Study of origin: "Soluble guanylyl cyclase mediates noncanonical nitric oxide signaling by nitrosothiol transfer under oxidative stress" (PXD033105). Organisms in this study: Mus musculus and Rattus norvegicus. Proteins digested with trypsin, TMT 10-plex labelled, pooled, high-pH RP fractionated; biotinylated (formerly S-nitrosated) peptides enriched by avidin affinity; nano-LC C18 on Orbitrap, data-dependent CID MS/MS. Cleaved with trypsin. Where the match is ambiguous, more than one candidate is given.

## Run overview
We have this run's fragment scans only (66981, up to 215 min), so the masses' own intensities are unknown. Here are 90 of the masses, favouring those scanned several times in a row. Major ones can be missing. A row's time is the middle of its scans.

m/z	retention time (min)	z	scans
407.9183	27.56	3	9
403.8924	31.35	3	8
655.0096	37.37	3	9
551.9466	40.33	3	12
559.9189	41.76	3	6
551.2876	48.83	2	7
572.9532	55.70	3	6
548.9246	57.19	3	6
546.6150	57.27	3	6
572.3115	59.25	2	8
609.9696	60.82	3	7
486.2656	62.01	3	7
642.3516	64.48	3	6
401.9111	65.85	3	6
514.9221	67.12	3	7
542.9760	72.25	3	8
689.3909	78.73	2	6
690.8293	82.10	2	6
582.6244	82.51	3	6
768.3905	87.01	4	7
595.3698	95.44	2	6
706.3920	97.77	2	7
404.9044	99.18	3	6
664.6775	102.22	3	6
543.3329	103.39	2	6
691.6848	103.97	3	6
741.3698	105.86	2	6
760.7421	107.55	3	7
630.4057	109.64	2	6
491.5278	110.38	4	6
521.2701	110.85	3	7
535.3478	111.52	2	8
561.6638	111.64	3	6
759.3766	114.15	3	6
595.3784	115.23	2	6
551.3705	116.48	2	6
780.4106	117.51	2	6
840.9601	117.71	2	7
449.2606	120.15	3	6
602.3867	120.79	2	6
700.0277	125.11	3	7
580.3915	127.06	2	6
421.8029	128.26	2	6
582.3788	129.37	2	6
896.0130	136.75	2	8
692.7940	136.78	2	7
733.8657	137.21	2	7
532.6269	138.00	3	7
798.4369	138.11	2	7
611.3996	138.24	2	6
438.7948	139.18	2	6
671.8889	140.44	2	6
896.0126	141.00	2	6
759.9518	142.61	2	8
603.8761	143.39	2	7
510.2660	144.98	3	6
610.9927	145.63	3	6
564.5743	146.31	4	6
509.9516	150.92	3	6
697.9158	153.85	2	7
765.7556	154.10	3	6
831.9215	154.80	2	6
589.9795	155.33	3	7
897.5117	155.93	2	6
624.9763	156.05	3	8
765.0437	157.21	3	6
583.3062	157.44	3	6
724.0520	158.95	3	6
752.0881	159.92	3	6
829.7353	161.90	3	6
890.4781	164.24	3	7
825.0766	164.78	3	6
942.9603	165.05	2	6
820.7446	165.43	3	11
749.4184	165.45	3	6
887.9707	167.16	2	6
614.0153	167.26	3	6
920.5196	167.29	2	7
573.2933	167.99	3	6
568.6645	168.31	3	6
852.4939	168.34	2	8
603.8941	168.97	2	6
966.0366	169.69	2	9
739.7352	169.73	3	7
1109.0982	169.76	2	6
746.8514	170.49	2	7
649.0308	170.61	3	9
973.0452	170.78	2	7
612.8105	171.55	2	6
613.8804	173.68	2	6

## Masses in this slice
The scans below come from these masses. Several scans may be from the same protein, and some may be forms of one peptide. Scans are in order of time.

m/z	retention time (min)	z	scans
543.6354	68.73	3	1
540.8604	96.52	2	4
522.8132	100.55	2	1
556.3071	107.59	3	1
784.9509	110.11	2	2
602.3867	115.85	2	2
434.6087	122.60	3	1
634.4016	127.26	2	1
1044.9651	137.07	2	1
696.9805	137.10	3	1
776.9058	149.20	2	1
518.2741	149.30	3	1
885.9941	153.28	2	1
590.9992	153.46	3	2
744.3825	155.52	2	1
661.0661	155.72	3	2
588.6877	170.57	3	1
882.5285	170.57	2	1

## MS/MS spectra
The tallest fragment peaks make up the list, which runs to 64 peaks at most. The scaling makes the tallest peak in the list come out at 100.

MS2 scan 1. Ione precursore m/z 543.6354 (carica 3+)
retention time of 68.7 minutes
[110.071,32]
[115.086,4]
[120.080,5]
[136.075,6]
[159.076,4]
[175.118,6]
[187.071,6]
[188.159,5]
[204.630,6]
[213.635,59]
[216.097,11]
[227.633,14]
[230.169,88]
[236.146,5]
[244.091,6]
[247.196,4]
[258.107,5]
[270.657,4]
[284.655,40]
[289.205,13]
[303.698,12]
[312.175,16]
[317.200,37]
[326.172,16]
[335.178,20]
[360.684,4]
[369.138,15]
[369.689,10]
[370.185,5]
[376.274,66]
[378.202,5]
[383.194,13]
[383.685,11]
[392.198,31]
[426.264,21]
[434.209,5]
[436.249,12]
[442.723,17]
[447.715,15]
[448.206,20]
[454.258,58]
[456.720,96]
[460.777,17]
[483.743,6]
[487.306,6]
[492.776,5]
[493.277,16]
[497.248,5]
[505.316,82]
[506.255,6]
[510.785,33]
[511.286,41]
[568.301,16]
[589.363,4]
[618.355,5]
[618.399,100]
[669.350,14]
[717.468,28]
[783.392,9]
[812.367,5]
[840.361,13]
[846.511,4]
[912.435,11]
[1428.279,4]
Annotated peaks: {"imm(H)": 110.071, "int NT": 216.097, "b2++": 227.633, "intact tag": 230.169, "int NE": 244.091, "b3++": 284.655, "a1+": 289.205, "b1+": 317.200, "b4-H2O++": 326.172, "b4++": 335.178, "y1+": 376.274, "b5-H2O++": 383.194, "b5-NH3++": 383.685, "b5++": 392.198, "a2+": 426.264, "b2-H2O+": 436.249, "b6-H2O++": 447.715, "b6-NH3++": 448.206, "b2+": 454.258, "b6++": 456.720, "y2-H2O+": 487.306, "b7-H2O++": 497.248, "y2+": 505.316, "b7++": 506.255, "b3+": 568.301, "y3+": 618.399, "b4+": 669.350, "y4+": 717.468, "b5+": 783.392, "y5+": 846.511, "b6+": 912.435}
Proposed sequence: [+229.1629]-SHNTNEVLEK[+229.1629]
How sure: 0.99

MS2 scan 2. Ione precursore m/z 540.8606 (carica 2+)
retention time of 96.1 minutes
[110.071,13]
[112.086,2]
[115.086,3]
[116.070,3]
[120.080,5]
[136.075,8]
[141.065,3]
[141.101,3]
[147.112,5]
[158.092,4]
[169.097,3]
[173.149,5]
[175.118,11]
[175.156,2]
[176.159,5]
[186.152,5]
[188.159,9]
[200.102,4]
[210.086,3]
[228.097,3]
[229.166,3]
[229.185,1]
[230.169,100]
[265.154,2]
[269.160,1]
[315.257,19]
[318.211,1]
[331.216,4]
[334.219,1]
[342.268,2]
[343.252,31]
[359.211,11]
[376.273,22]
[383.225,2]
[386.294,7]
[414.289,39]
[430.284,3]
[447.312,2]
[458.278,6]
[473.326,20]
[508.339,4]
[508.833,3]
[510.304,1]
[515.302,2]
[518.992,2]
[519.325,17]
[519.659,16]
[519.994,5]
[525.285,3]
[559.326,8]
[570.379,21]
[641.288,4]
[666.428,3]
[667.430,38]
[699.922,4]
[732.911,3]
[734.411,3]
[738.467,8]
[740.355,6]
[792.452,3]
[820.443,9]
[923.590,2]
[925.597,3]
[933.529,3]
Annotated peaks: nothing assigned
Proposed sequence: unassigned

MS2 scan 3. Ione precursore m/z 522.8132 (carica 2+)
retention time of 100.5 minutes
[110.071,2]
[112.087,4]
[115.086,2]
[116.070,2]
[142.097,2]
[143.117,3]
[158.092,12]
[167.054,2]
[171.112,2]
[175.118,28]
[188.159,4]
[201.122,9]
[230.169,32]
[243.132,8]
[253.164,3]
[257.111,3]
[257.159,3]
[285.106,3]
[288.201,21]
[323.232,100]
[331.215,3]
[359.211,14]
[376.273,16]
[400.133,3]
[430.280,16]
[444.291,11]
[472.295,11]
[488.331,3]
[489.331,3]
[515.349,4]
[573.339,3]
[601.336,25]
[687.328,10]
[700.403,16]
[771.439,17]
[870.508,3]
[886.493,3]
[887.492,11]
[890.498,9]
Annotated peaks: {"imm(R-NH3)": 112.087, "y1-NH3+": 158.092, "y1+": 175.118, "intact tag": 230.169, "y2-NH3+": 257.159, "a1+": 331.215, "b1+": 359.211, "y4+": 444.291, "b2+": 472.295, "b3+": 601.336, "b4+": 700.403, "b5+": 771.439, "b6+": 870.508}
Proposed sequence: [+229.1629]-ELEVAVR
How sure: 0.98

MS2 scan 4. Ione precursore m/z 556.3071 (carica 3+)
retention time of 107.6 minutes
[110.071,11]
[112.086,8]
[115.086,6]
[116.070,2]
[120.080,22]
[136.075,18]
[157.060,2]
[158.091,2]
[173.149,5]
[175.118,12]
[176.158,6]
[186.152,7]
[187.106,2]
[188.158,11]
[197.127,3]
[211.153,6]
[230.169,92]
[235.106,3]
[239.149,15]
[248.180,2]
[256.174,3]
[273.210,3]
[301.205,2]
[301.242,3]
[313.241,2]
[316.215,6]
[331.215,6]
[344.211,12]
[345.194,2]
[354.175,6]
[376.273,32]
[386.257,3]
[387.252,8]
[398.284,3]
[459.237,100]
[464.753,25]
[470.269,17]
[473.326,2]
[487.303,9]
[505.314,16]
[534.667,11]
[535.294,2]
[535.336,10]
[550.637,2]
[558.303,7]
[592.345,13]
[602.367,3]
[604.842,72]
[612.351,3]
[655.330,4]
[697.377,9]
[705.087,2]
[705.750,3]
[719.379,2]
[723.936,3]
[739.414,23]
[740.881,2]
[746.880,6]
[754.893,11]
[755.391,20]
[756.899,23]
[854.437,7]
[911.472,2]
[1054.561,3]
Annotated peaks: {"imm(R-NH3)": 112.086, "imm(F)": 120.080, "intact tag": 230.169, "int FS": 235.106, "int VR": 256.174, "a1+": 316.215, "b1+": 344.211, "y1+": 376.273, "b2+": 459.237, "b6++": 464.753, "int DVRV": 470.269, "y2-H2O+": 487.303, "y2+": 505.314, "b3+": 558.303, "y3+": 592.345, "y8++": 604.842, "b4-NH3+": 697.377, "y4+": 739.414, "y5+": 854.437, "b6-NH3+": 911.472}
Proposed sequence: [+229.1629]-NDVRVDFSEK[+229.1629]
How sure: 0.99

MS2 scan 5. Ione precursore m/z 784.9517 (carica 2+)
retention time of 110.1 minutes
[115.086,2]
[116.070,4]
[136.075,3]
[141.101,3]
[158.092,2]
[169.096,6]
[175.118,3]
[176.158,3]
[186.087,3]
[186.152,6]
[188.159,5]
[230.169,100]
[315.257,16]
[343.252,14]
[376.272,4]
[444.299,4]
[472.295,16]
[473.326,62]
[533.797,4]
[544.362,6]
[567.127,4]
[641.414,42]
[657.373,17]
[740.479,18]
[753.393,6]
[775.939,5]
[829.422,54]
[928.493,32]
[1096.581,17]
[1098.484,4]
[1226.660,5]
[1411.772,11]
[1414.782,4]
Annotated peaks: {"int PA-CO": 141.101, "int GQ-CO": 158.092, "int PA": 169.096, "int GQ": 186.087, "intact tag": 230.169, "a1+": 315.257, "b1+": 343.252, "y1+": 376.272, "a2+": 444.299, "b2+": 472.295, "y2+": 473.326, "y3+": 544.362, "y4+": 641.414, "b4+": 657.373, "y5+": 740.479, "prec-H2O++": 775.939, "b6+": 829.422, "b7+": 928.493, "b9+": 1096.581, "y10+": 1226.660}
Proposed sequence: [+229.1629]-LEGQGDVPAPK[+229.1629]
How sure: 0.99

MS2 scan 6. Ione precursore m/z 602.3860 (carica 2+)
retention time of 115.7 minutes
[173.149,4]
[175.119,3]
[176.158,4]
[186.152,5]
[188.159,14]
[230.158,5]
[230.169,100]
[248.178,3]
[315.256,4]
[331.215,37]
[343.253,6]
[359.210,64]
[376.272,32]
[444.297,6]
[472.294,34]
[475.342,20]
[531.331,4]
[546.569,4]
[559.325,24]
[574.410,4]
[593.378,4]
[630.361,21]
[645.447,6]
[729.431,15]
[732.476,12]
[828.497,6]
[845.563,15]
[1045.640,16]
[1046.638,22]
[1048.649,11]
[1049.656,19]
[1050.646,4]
Annotated peaks: {"intact tag": 230.169, "a1+": 331.215, "b1+": 359.210, "y1+": 376.272, "a2+": 444.297, "b2+": 472.294, "y2+": 475.342, "a3+": 531.331, "b3+": 559.325, "y3+": 574.410, "prec-H2O++": 593.378, "b4+": 630.361, "y4+": 645.447, "b5+": 729.431, "y5+": 732.476, "b6+": 828.497, "y6+": 845.563}
Proposed sequence: [+229.1629]-ELSAVVK[+229.1629]
How sure: 0.99

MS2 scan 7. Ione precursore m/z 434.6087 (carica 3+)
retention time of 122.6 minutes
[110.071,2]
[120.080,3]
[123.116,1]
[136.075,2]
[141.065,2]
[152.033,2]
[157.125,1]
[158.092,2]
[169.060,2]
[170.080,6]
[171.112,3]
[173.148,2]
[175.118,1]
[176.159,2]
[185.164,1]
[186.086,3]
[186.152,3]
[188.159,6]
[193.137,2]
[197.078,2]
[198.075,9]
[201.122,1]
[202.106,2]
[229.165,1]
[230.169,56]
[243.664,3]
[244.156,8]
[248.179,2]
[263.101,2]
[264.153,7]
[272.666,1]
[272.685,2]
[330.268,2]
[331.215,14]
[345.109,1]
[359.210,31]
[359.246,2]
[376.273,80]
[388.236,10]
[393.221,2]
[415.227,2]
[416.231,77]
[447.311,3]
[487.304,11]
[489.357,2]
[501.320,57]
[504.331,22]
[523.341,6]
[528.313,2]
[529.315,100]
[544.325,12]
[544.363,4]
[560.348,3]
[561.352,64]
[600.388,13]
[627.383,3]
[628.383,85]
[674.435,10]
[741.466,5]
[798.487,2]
Annotated peaks: {"int GQ-CO": 158.092, "int GL": 171.112, "int GQ": 186.086, "intact tag": 230.169, "y2-NH3++": 244.156, "y3-NH3++": 272.666, "a1+": 331.215, "b1+": 359.210, "y1-NH3+": 359.246, "y1+": 376.273, "a2+": 388.236, "b2+": 416.231, "y2-NH3+": 487.304, "a3+": 501.320, "y2+": 504.331, "b3+": 529.315, "y3-NH3+": 544.325, "y3+": 561.352, "a4+": 600.388, "b4+": 628.383, "y4+": 674.435, "b5+": 741.466, "b6+": 798.487}
Proposed sequence: [+229.1629]-EGLVLGQK[+229.1629]
How sure: 0.99

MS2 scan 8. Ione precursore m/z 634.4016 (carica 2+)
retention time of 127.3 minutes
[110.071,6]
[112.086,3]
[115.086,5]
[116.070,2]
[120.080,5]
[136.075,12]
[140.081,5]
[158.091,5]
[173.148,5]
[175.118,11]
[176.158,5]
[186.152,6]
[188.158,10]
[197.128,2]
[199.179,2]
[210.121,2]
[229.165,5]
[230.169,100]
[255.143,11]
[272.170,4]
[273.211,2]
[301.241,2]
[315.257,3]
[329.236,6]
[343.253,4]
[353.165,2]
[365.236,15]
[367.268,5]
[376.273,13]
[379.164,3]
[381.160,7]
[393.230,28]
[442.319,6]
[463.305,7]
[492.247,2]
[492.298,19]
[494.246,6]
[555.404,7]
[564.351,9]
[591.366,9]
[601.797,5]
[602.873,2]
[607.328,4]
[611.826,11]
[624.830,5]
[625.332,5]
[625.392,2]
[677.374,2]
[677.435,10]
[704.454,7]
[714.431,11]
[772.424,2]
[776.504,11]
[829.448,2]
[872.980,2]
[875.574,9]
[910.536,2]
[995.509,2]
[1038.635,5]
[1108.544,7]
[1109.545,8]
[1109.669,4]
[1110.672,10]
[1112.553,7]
Annotated peaks: {"imm(Y)": 136.075, "intact tag": 230.169, "a1+": 365.236, "y1+": 376.273, "b1+": 393.230, "y2+": 463.305, "b2+": 492.298, "y3+": 564.351, "b3+": 591.366, "prec-H2O++": 625.392, "y4+": 677.435, "b4+": 704.454, "y5+": 776.504, "y6+": 875.574}
Proposed sequence: [+229.1629]-YVVLTSK[+229.1629]
How sure: 0.99

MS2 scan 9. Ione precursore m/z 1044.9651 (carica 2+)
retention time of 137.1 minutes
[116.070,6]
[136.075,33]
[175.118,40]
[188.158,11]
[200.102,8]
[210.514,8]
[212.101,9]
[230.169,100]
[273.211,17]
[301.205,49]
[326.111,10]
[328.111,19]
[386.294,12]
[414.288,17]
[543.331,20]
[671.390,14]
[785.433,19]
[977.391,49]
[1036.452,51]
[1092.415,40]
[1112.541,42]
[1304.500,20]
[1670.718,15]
Annotated peaks: {"imm(Y)": 136.075, "y1+": 175.118, "int AQ": 200.102, "int NP": 212.101, "intact tag": 230.169, "a1+": 273.211, "b1+": 301.205, "int PDD": 328.111, "a2+": 386.294, "b2+": 414.288, "b3+": 543.331, "b4+": 671.390, "b5+": 785.433, "y7+": 977.391, "prec-NH3++": 1036.452, "y8+": 1092.415, "b8+": 1112.541, "y10+": 1304.500}
Proposed sequence: [+229.1629]-ALEQNPDDAQYYC[+45.9877]QR
How sure: 0.99

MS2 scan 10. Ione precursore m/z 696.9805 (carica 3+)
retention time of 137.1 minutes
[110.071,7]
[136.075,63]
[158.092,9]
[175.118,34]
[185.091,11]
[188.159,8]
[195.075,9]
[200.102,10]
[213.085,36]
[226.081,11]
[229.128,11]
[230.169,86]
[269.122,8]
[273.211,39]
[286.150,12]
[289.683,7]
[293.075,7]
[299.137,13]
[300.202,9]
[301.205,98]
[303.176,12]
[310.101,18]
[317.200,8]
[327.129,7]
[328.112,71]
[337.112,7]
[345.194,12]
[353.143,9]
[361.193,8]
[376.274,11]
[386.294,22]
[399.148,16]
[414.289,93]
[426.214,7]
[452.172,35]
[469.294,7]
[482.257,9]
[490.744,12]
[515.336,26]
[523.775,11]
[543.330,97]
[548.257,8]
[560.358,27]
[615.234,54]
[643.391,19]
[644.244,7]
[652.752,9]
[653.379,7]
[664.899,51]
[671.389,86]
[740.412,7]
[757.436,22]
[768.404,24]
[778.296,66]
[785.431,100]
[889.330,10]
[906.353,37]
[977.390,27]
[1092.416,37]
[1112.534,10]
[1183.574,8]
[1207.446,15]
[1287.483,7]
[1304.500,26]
The same neutral mass as scan 9, at another charge and at about the same time. Shared peaks include scan 9's b3+, b4+, b5+, b8+, y1+, y7+, y8+ and y10+.
Annotated peaks: {"imm(Y)": 136.075, "y1-NH3+": 158.092, "y1+": 175.118, "int PD-CO": 185.091, "int AQ": 200.102, "int PD": 213.085, "intact tag": 230.169, "a1+": 273.211, "y2-NH3+": 286.150, "b1+": 301.205, "y2+": 303.176, "int NPD": 327.129, "int PDD": 328.112, "a2+": 386.294, "int PDDA": 399.148, "b2+": 414.289, "y3+": 452.172, "a3+": 515.336, "b3+": 543.330, "y4+": 615.234, "a4+": 643.391, "y10-NH3++": 644.244, "y10++": 652.752, "b4-H2O+": 653.379, "b4+": 671.389, "a5+": 757.436, "b5-NH3+": 768.404, "y5+": 778.296, "b5+": 785.431, "y6-NH3+": 889.330, "y6+": 906.353, "y7+": 977.390, "y8+": 1092.416, "b8+": 1112.534, "b9+": 1183.574, "y9+": 1207.446, "y10+": 1304.500}
Proposed sequence: [+229.1629]-ALEQNPDDAQYYC[+45.9877]QR
How sure: 0.99

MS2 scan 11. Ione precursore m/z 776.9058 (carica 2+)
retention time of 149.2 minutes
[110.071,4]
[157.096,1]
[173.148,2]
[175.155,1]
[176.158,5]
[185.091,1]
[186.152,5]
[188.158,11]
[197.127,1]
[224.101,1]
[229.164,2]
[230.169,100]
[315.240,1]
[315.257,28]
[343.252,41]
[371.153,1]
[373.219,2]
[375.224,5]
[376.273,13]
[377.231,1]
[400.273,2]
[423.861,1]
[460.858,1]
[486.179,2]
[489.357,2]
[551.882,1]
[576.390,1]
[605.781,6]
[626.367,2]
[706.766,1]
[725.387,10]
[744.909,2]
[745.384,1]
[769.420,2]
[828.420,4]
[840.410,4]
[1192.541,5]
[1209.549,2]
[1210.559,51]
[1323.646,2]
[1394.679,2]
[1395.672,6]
Annotated peaks: {"int PS-CO": 157.096, "int PS": 185.091, "intact tag": 230.169, "a1+": 315.257, "b1+": 343.252, "int PSGE": 371.153, "y1+": 376.273, "int PSGED": 486.179, "y2+": 489.357, "y3+": 576.390, "y9++": 605.781, "y4+": 725.387, "b6+": 828.420, "y5+": 840.410, "y9-H2O+": 1192.541, "y9+": 1210.559}
Proposed sequence: [+229.1629]-IPSGEDC[+45.9877]SLK[+229.1629]
How sure: 0.99

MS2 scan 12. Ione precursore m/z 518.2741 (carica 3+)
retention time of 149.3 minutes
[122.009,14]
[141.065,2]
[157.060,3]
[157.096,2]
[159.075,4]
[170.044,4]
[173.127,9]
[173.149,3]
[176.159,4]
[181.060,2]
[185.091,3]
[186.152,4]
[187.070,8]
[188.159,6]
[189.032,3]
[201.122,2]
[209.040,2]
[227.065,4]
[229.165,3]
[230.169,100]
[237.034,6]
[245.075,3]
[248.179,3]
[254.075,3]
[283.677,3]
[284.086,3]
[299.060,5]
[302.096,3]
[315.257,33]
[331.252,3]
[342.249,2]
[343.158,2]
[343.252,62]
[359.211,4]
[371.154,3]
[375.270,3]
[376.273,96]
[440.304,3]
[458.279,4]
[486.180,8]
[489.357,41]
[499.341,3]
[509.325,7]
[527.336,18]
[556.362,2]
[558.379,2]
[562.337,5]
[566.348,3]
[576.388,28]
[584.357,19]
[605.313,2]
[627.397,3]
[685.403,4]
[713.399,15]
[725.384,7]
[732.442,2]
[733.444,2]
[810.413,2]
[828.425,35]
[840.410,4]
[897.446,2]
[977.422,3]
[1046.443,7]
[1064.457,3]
The same neutral mass as scan 11, in a different charge state and at about the same time. Recurring here: scan 11's b1+, b6+, y1+, y2+, y3+, y4+ and y5+.
Annotated peaks: {"int PS-CO": 157.096, "int GE-CO": 159.075, "int SL-CO": 173.127, "int PS": 185.091, "int GE": 187.070, "int SL": 201.122, "int C[+45.9877]S-CO": 209.040, "int ED-H2O": 227.065, "intact tag": 230.169, "int C[+45.9877]S": 237.034, "int ED": 245.075, "int GED-H2O": 284.086, "int GED": 302.096, "a1+": 315.257, "b1+": 343.252, "int PSGE": 371.154, "y1+": 376.273, "b2+": 440.304, "int PSGED": 486.180, "y2+": 489.357, "a3+": 499.341, "b3-H2O+": 509.325, "b3+": 527.336, "a4+": 556.362, "y3-H2O+": 558.379, "b4-H2O+": 566.348, "y3+": 576.388, "b4+": 584.357, "a5+": 685.403, "b5+": 713.399, "y4+": 725.384, "b6-H2O+": 810.413, "b6+": 828.425, "y5+": 840.410, "b7+": 977.422, "b8-H2O+": 1046.443, "b8+": 1064.457}
Proposed sequence: [+229.1629]-IPSGEDC[+45.9877]SLK[+229.1629]
How sure: 0.99

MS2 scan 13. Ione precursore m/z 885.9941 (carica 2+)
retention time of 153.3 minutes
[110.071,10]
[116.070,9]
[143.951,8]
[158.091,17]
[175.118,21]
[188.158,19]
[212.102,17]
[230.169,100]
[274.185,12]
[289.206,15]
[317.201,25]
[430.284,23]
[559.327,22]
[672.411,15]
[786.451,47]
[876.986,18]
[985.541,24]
Annotated peaks: {"y1-NH3+": 158.091, "y1+": 175.118, "int NP": 212.102, "intact tag": 230.169, "a1+": 289.206, "b1+": 317.201, "b2+": 430.284, "b3+": 559.327, "b4+": 672.411, "b5+": 786.451, "prec-H2O++": 876.986, "y9+": 985.541}
Proposed sequence: [+229.1629]-SLELNPNNSTALLR
How sure: 0.90

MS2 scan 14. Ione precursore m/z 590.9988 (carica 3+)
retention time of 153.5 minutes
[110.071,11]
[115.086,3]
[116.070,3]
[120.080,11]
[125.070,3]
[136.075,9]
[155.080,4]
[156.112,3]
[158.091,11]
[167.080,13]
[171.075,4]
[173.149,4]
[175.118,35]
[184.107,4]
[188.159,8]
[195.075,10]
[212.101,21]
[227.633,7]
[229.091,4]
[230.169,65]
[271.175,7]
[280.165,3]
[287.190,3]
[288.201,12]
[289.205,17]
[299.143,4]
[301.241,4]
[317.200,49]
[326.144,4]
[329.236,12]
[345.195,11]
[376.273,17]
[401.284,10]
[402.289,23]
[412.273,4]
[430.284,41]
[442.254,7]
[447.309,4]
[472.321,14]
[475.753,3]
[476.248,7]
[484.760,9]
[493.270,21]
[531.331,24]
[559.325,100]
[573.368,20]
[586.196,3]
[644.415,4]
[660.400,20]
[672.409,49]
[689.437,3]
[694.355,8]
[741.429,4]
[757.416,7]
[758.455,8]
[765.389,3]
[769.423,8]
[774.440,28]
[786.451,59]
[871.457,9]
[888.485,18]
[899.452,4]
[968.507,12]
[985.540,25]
Same neutral mass as scan 13, in a different charge state and at about the same time. Recurring here: that scan's b1+, b2+, b3+, b4+, b5+, y1+ and y9+.
Annotated peaks: {"y1-NH3+": 158.091, "y1+": 175.118, "int NP-CO": 184.107, "int NP": 212.101, "int NN": 229.091, "intact tag": 230.169, "y2-NH3+": 271.175, "y5++": 287.190, "y2+": 288.201, "a1+": 289.205, "b1+": 317.200, "int NPN": 326.144, "y3+": 401.284, "a2+": 402.289, "b2-H2O+": 412.273, "b2+": 430.284, "y4+": 472.321, "y9-NH3++": 484.760, "y9++": 493.270, "a3+": 531.331, "b3+": 559.325, "y5+": 573.368, "a4+": 644.415, "y6+": 660.400, "b4+": 672.409, "y7-NH3+": 757.416, "a5+": 758.455, "b5-NH3+": 769.423, "y7+": 774.440, "b5+": 786.451, "y8-NH3+": 871.457, "y8+": 888.485, "y9-NH3+": 968.507, "y9+": 985.540}
Proposed sequence: [+229.1629]-SLELNPNNSTALLR
How sure: 0.99

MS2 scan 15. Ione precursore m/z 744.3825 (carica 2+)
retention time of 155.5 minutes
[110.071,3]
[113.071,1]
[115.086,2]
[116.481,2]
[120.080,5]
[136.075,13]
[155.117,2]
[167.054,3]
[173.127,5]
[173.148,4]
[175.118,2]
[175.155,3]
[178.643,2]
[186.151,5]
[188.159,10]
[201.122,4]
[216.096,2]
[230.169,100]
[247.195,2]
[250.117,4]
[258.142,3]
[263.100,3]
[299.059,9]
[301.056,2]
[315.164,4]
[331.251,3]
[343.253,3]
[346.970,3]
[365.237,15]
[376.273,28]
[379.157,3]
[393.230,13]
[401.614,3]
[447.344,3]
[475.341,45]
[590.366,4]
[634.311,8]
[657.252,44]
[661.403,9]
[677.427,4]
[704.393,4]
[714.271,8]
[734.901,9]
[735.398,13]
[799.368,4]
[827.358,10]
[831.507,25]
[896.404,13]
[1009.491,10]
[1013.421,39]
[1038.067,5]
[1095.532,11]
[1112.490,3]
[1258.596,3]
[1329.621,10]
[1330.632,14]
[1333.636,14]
Annotated peaks: {"imm(Y)": 136.075, "intact tag": 230.169, "a1+": 365.237, "y1+": 376.273, "b1+": 393.230, "y2+": 475.341, "y3+": 590.366, "b3+": 657.252, "y4+": 661.403, "b4+": 714.271, "b5+": 827.358, "y6+": 831.507, "b7+": 1013.421, "y8+": 1095.532, "b8+": 1112.490}
Proposed sequence: [+229.1629]-YC[+45.9877]DGIADVK[+229.1629]
How sure: 0.99

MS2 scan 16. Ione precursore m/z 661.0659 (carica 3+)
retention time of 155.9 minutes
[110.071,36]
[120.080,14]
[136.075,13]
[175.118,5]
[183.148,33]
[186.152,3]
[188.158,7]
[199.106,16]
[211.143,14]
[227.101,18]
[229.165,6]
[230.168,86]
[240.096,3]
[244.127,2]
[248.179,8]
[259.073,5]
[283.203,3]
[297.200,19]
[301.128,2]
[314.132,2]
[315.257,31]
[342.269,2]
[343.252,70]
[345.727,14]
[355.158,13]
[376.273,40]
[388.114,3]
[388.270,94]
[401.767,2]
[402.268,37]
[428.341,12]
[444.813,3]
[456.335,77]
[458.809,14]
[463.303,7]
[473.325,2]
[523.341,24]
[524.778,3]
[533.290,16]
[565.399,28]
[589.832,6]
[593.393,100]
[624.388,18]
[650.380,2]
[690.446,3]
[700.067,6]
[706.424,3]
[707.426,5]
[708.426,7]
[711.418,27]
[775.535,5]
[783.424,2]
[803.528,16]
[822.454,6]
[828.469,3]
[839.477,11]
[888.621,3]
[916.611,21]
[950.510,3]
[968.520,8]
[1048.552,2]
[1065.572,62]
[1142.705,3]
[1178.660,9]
Annotated peaks: {"imm(H)": 110.071, "imm(F)": 120.080, "int PI-CO": 183.148, "int PE-CO": 199.106, "int PI": 211.143, "int PE": 227.101, "intact tag": 230.168, "b3++": 297.200, "a1+": 315.257, "b1+": 343.252, "b4++": 345.727, "int PEQ": 355.158, "y1+": 376.273, "b5++": 402.268, "a2+": 428.341, "b2+": 456.335, "b6++": 458.809, "y2+": 523.341, "y7-NH3++": 524.778, "y7++": 533.290, "a3+": 565.399, "y8++": 589.832, "b3+": 593.393, "y3+": 624.388, "b4+": 690.446, "y4+": 711.418, "a5+": 775.535, "b5+": 803.528, "y5-NH3+": 822.454, "y5+": 839.477, "a6+": 888.621, "b6+": 916.611, "y6-H2O+": 950.510, "y6+": 968.520, "y7-NH3+": 1048.552, "y7+": 1065.572, "b8+": 1142.705, "y8+": 1178.660}
Proposed sequence: [+229.1629]-LLHPIIPEQSTFK[+229.1629]
How sure: 0.99

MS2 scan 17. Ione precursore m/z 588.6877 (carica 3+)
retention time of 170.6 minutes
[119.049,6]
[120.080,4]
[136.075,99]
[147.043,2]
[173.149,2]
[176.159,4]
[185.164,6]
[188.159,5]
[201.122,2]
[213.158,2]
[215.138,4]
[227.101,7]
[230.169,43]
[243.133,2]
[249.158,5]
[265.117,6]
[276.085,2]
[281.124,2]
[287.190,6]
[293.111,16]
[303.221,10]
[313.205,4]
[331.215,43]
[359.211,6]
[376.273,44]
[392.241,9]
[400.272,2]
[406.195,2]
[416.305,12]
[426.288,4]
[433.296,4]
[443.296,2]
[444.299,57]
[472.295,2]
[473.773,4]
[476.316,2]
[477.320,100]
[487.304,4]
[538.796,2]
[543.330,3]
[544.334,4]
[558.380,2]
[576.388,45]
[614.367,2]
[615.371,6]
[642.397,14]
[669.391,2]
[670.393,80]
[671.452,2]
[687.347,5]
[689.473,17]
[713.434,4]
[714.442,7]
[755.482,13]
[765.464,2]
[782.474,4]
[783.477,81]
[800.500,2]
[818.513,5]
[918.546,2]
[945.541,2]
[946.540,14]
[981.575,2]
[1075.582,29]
Annotated peaks: {"imm(Y)": 136.075, "int LV-CO": 185.164, "int VT": 201.122, "int LV": 213.158, "int EL-CO": 215.138, "int PE": 227.101, "intact tag": 230.169, "int EL": 243.133, "int YE-CO": 265.117, "int YE": 293.111, "a1+": 303.221, "b1+": 331.215, "y1+": 376.273, "int ELY": 406.195, "a2+": 416.305, "b2-H2O+": 426.288, "b2+": 444.299, "y2+": 477.320, "y3-H2O+": 558.380, "y3+": 576.388, "a4+": 642.397, "b4+": 670.393, "y4+": 689.473, "a5+": 755.482, "b5-H2O+": 765.464, "b5+": 783.477, "y5-H2O+": 800.500, "y5+": 818.513, "a6+": 918.546, "b6+": 946.540, "y6+": 981.575, "b7+": 1075.582}
Proposed sequence: [+229.1629]-TLPELYELVTK[+229.1629]
How sure: 0.99

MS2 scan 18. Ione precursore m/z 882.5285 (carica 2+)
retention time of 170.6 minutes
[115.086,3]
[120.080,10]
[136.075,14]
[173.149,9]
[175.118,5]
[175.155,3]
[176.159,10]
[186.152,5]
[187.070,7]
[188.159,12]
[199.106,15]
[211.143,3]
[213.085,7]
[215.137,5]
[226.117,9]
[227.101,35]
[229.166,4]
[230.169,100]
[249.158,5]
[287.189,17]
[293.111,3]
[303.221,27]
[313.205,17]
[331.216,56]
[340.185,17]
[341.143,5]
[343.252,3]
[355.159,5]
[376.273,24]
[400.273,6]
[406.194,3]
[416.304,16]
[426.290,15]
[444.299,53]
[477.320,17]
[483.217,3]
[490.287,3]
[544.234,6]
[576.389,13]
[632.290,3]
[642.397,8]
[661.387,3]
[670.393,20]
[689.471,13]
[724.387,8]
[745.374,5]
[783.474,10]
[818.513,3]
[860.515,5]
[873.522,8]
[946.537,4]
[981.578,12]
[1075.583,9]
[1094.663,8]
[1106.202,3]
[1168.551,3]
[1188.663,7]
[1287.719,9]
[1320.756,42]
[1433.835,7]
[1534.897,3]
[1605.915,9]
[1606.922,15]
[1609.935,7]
Same neutral mass as scan 17, in a different charge state and at about the same time. The peaks in common include scan 17's b6+, b7+, y1+, y2+, y3+, y4+, y5+ and y6+.
Annotated peaks: {"imm(Y)": 136.075, "int PE-CO": 199.106, "int LP": 211.143, "int PE": 227.101, "intact tag": 230.169, "int YE": 293.111, "a1+": 303.221, "b1+": 331.216, "int LPE": 340.185, "y1+": 376.273, "int ELY": 406.194, "a2+": 416.304, "b2-H2O+": 426.290, "b2+": 444.299, "y2+": 477.320, "y3+": 576.389, "int PELYE": 632.290, "a4+": 642.397, "b4+": 670.393, "y4+": 689.471, "int PELYEL": 745.374, "b5+": 783.474, "y5+": 818.513, "prec-H2O++": 873.522, "b6+": 946.537, "y6+": 981.578, "b7+": 1075.583, "y7+": 1094.663, "b8+": 1188.663, "y9+": 1320.756, "y10+": 1433.835}
Proposed sequence: [+229.1629]-TLPELYELVTK[+229.1629]
How sure: 0.99

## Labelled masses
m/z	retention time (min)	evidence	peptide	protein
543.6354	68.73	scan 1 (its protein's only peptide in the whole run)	[+229.1629]-SHNTNEVLEK[+229.1629]	St3gal2 (rests on one peptide)
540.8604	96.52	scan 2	unlabelled	-
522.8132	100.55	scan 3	[+229.1629]-ELEVAVR	Fuca2
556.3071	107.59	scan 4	[+229.1629]-NDVRVDFSEK[+229.1629]	Sugt1
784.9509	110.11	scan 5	[+229.1629]-LEGQGDVPAPK[+229.1629]	Sugt1
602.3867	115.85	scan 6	[+229.1629]-ELSAVVK[+229.1629]	Sugt1
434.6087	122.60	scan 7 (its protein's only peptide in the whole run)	[+229.1629]-EGLVLGQK[+229.1629]	Zfyve16 (rests on one peptide)
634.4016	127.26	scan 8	[+229.1629]-YVVLTSK[+229.1629]	Fuca2
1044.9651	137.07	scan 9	[+229.1629]-ALEQNPDDAQYYC[+45.9877]QR	Sugt1
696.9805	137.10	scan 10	[+229.1629]-ALEQNPDDAQYYC[+45.9877]QR	Sugt1
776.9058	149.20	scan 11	[+229.1629]-IPSGEDC[+45.9877]SLK[+229.1629]	Sugt1
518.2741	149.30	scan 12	[+229.1629]-IPSGEDC[+45.9877]SLK[+229.1629]	Sugt1
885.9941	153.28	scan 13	[+229.1629]-SLELNPNNSTALLR	Sugt1
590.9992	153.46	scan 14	[+229.1629]-SLELNPNNSTALLR	Sugt1
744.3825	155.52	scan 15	[+229.1629]-YC[+45.9877]DGIADVK[+229.1629]	Sugt1
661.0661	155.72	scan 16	[+229.1629]-LLHPIIPEQSTFK[+229.1629]	Sugt1
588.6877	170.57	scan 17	[+229.1629]-TLPELYELVTK[+229.1629]	Fuca2
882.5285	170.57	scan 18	[+229.1629]-TLPELYELVTK[+229.1629]	Fuca2

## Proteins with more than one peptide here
- Scans 3, 8, 17 and 18: 3 peptides of Plasma alpha-L-fucosidase (Fuca2, Q6AYS4, Rattus norvegicus). These scans cover residues 120-126, 156-162 and 201-211 of its 459 residues.
- Scans 4, 5, 6, 9, 10, 11, 12, 13, 14, 15 and 16: 8 peptides of Protein SGT1 homolog (Sugt1, B0BN85, Rattus norvegicus). These scans cover residues 37-51, 61-69, 71-84, 166-192, 195-207 and 228-238 of its 336 residues.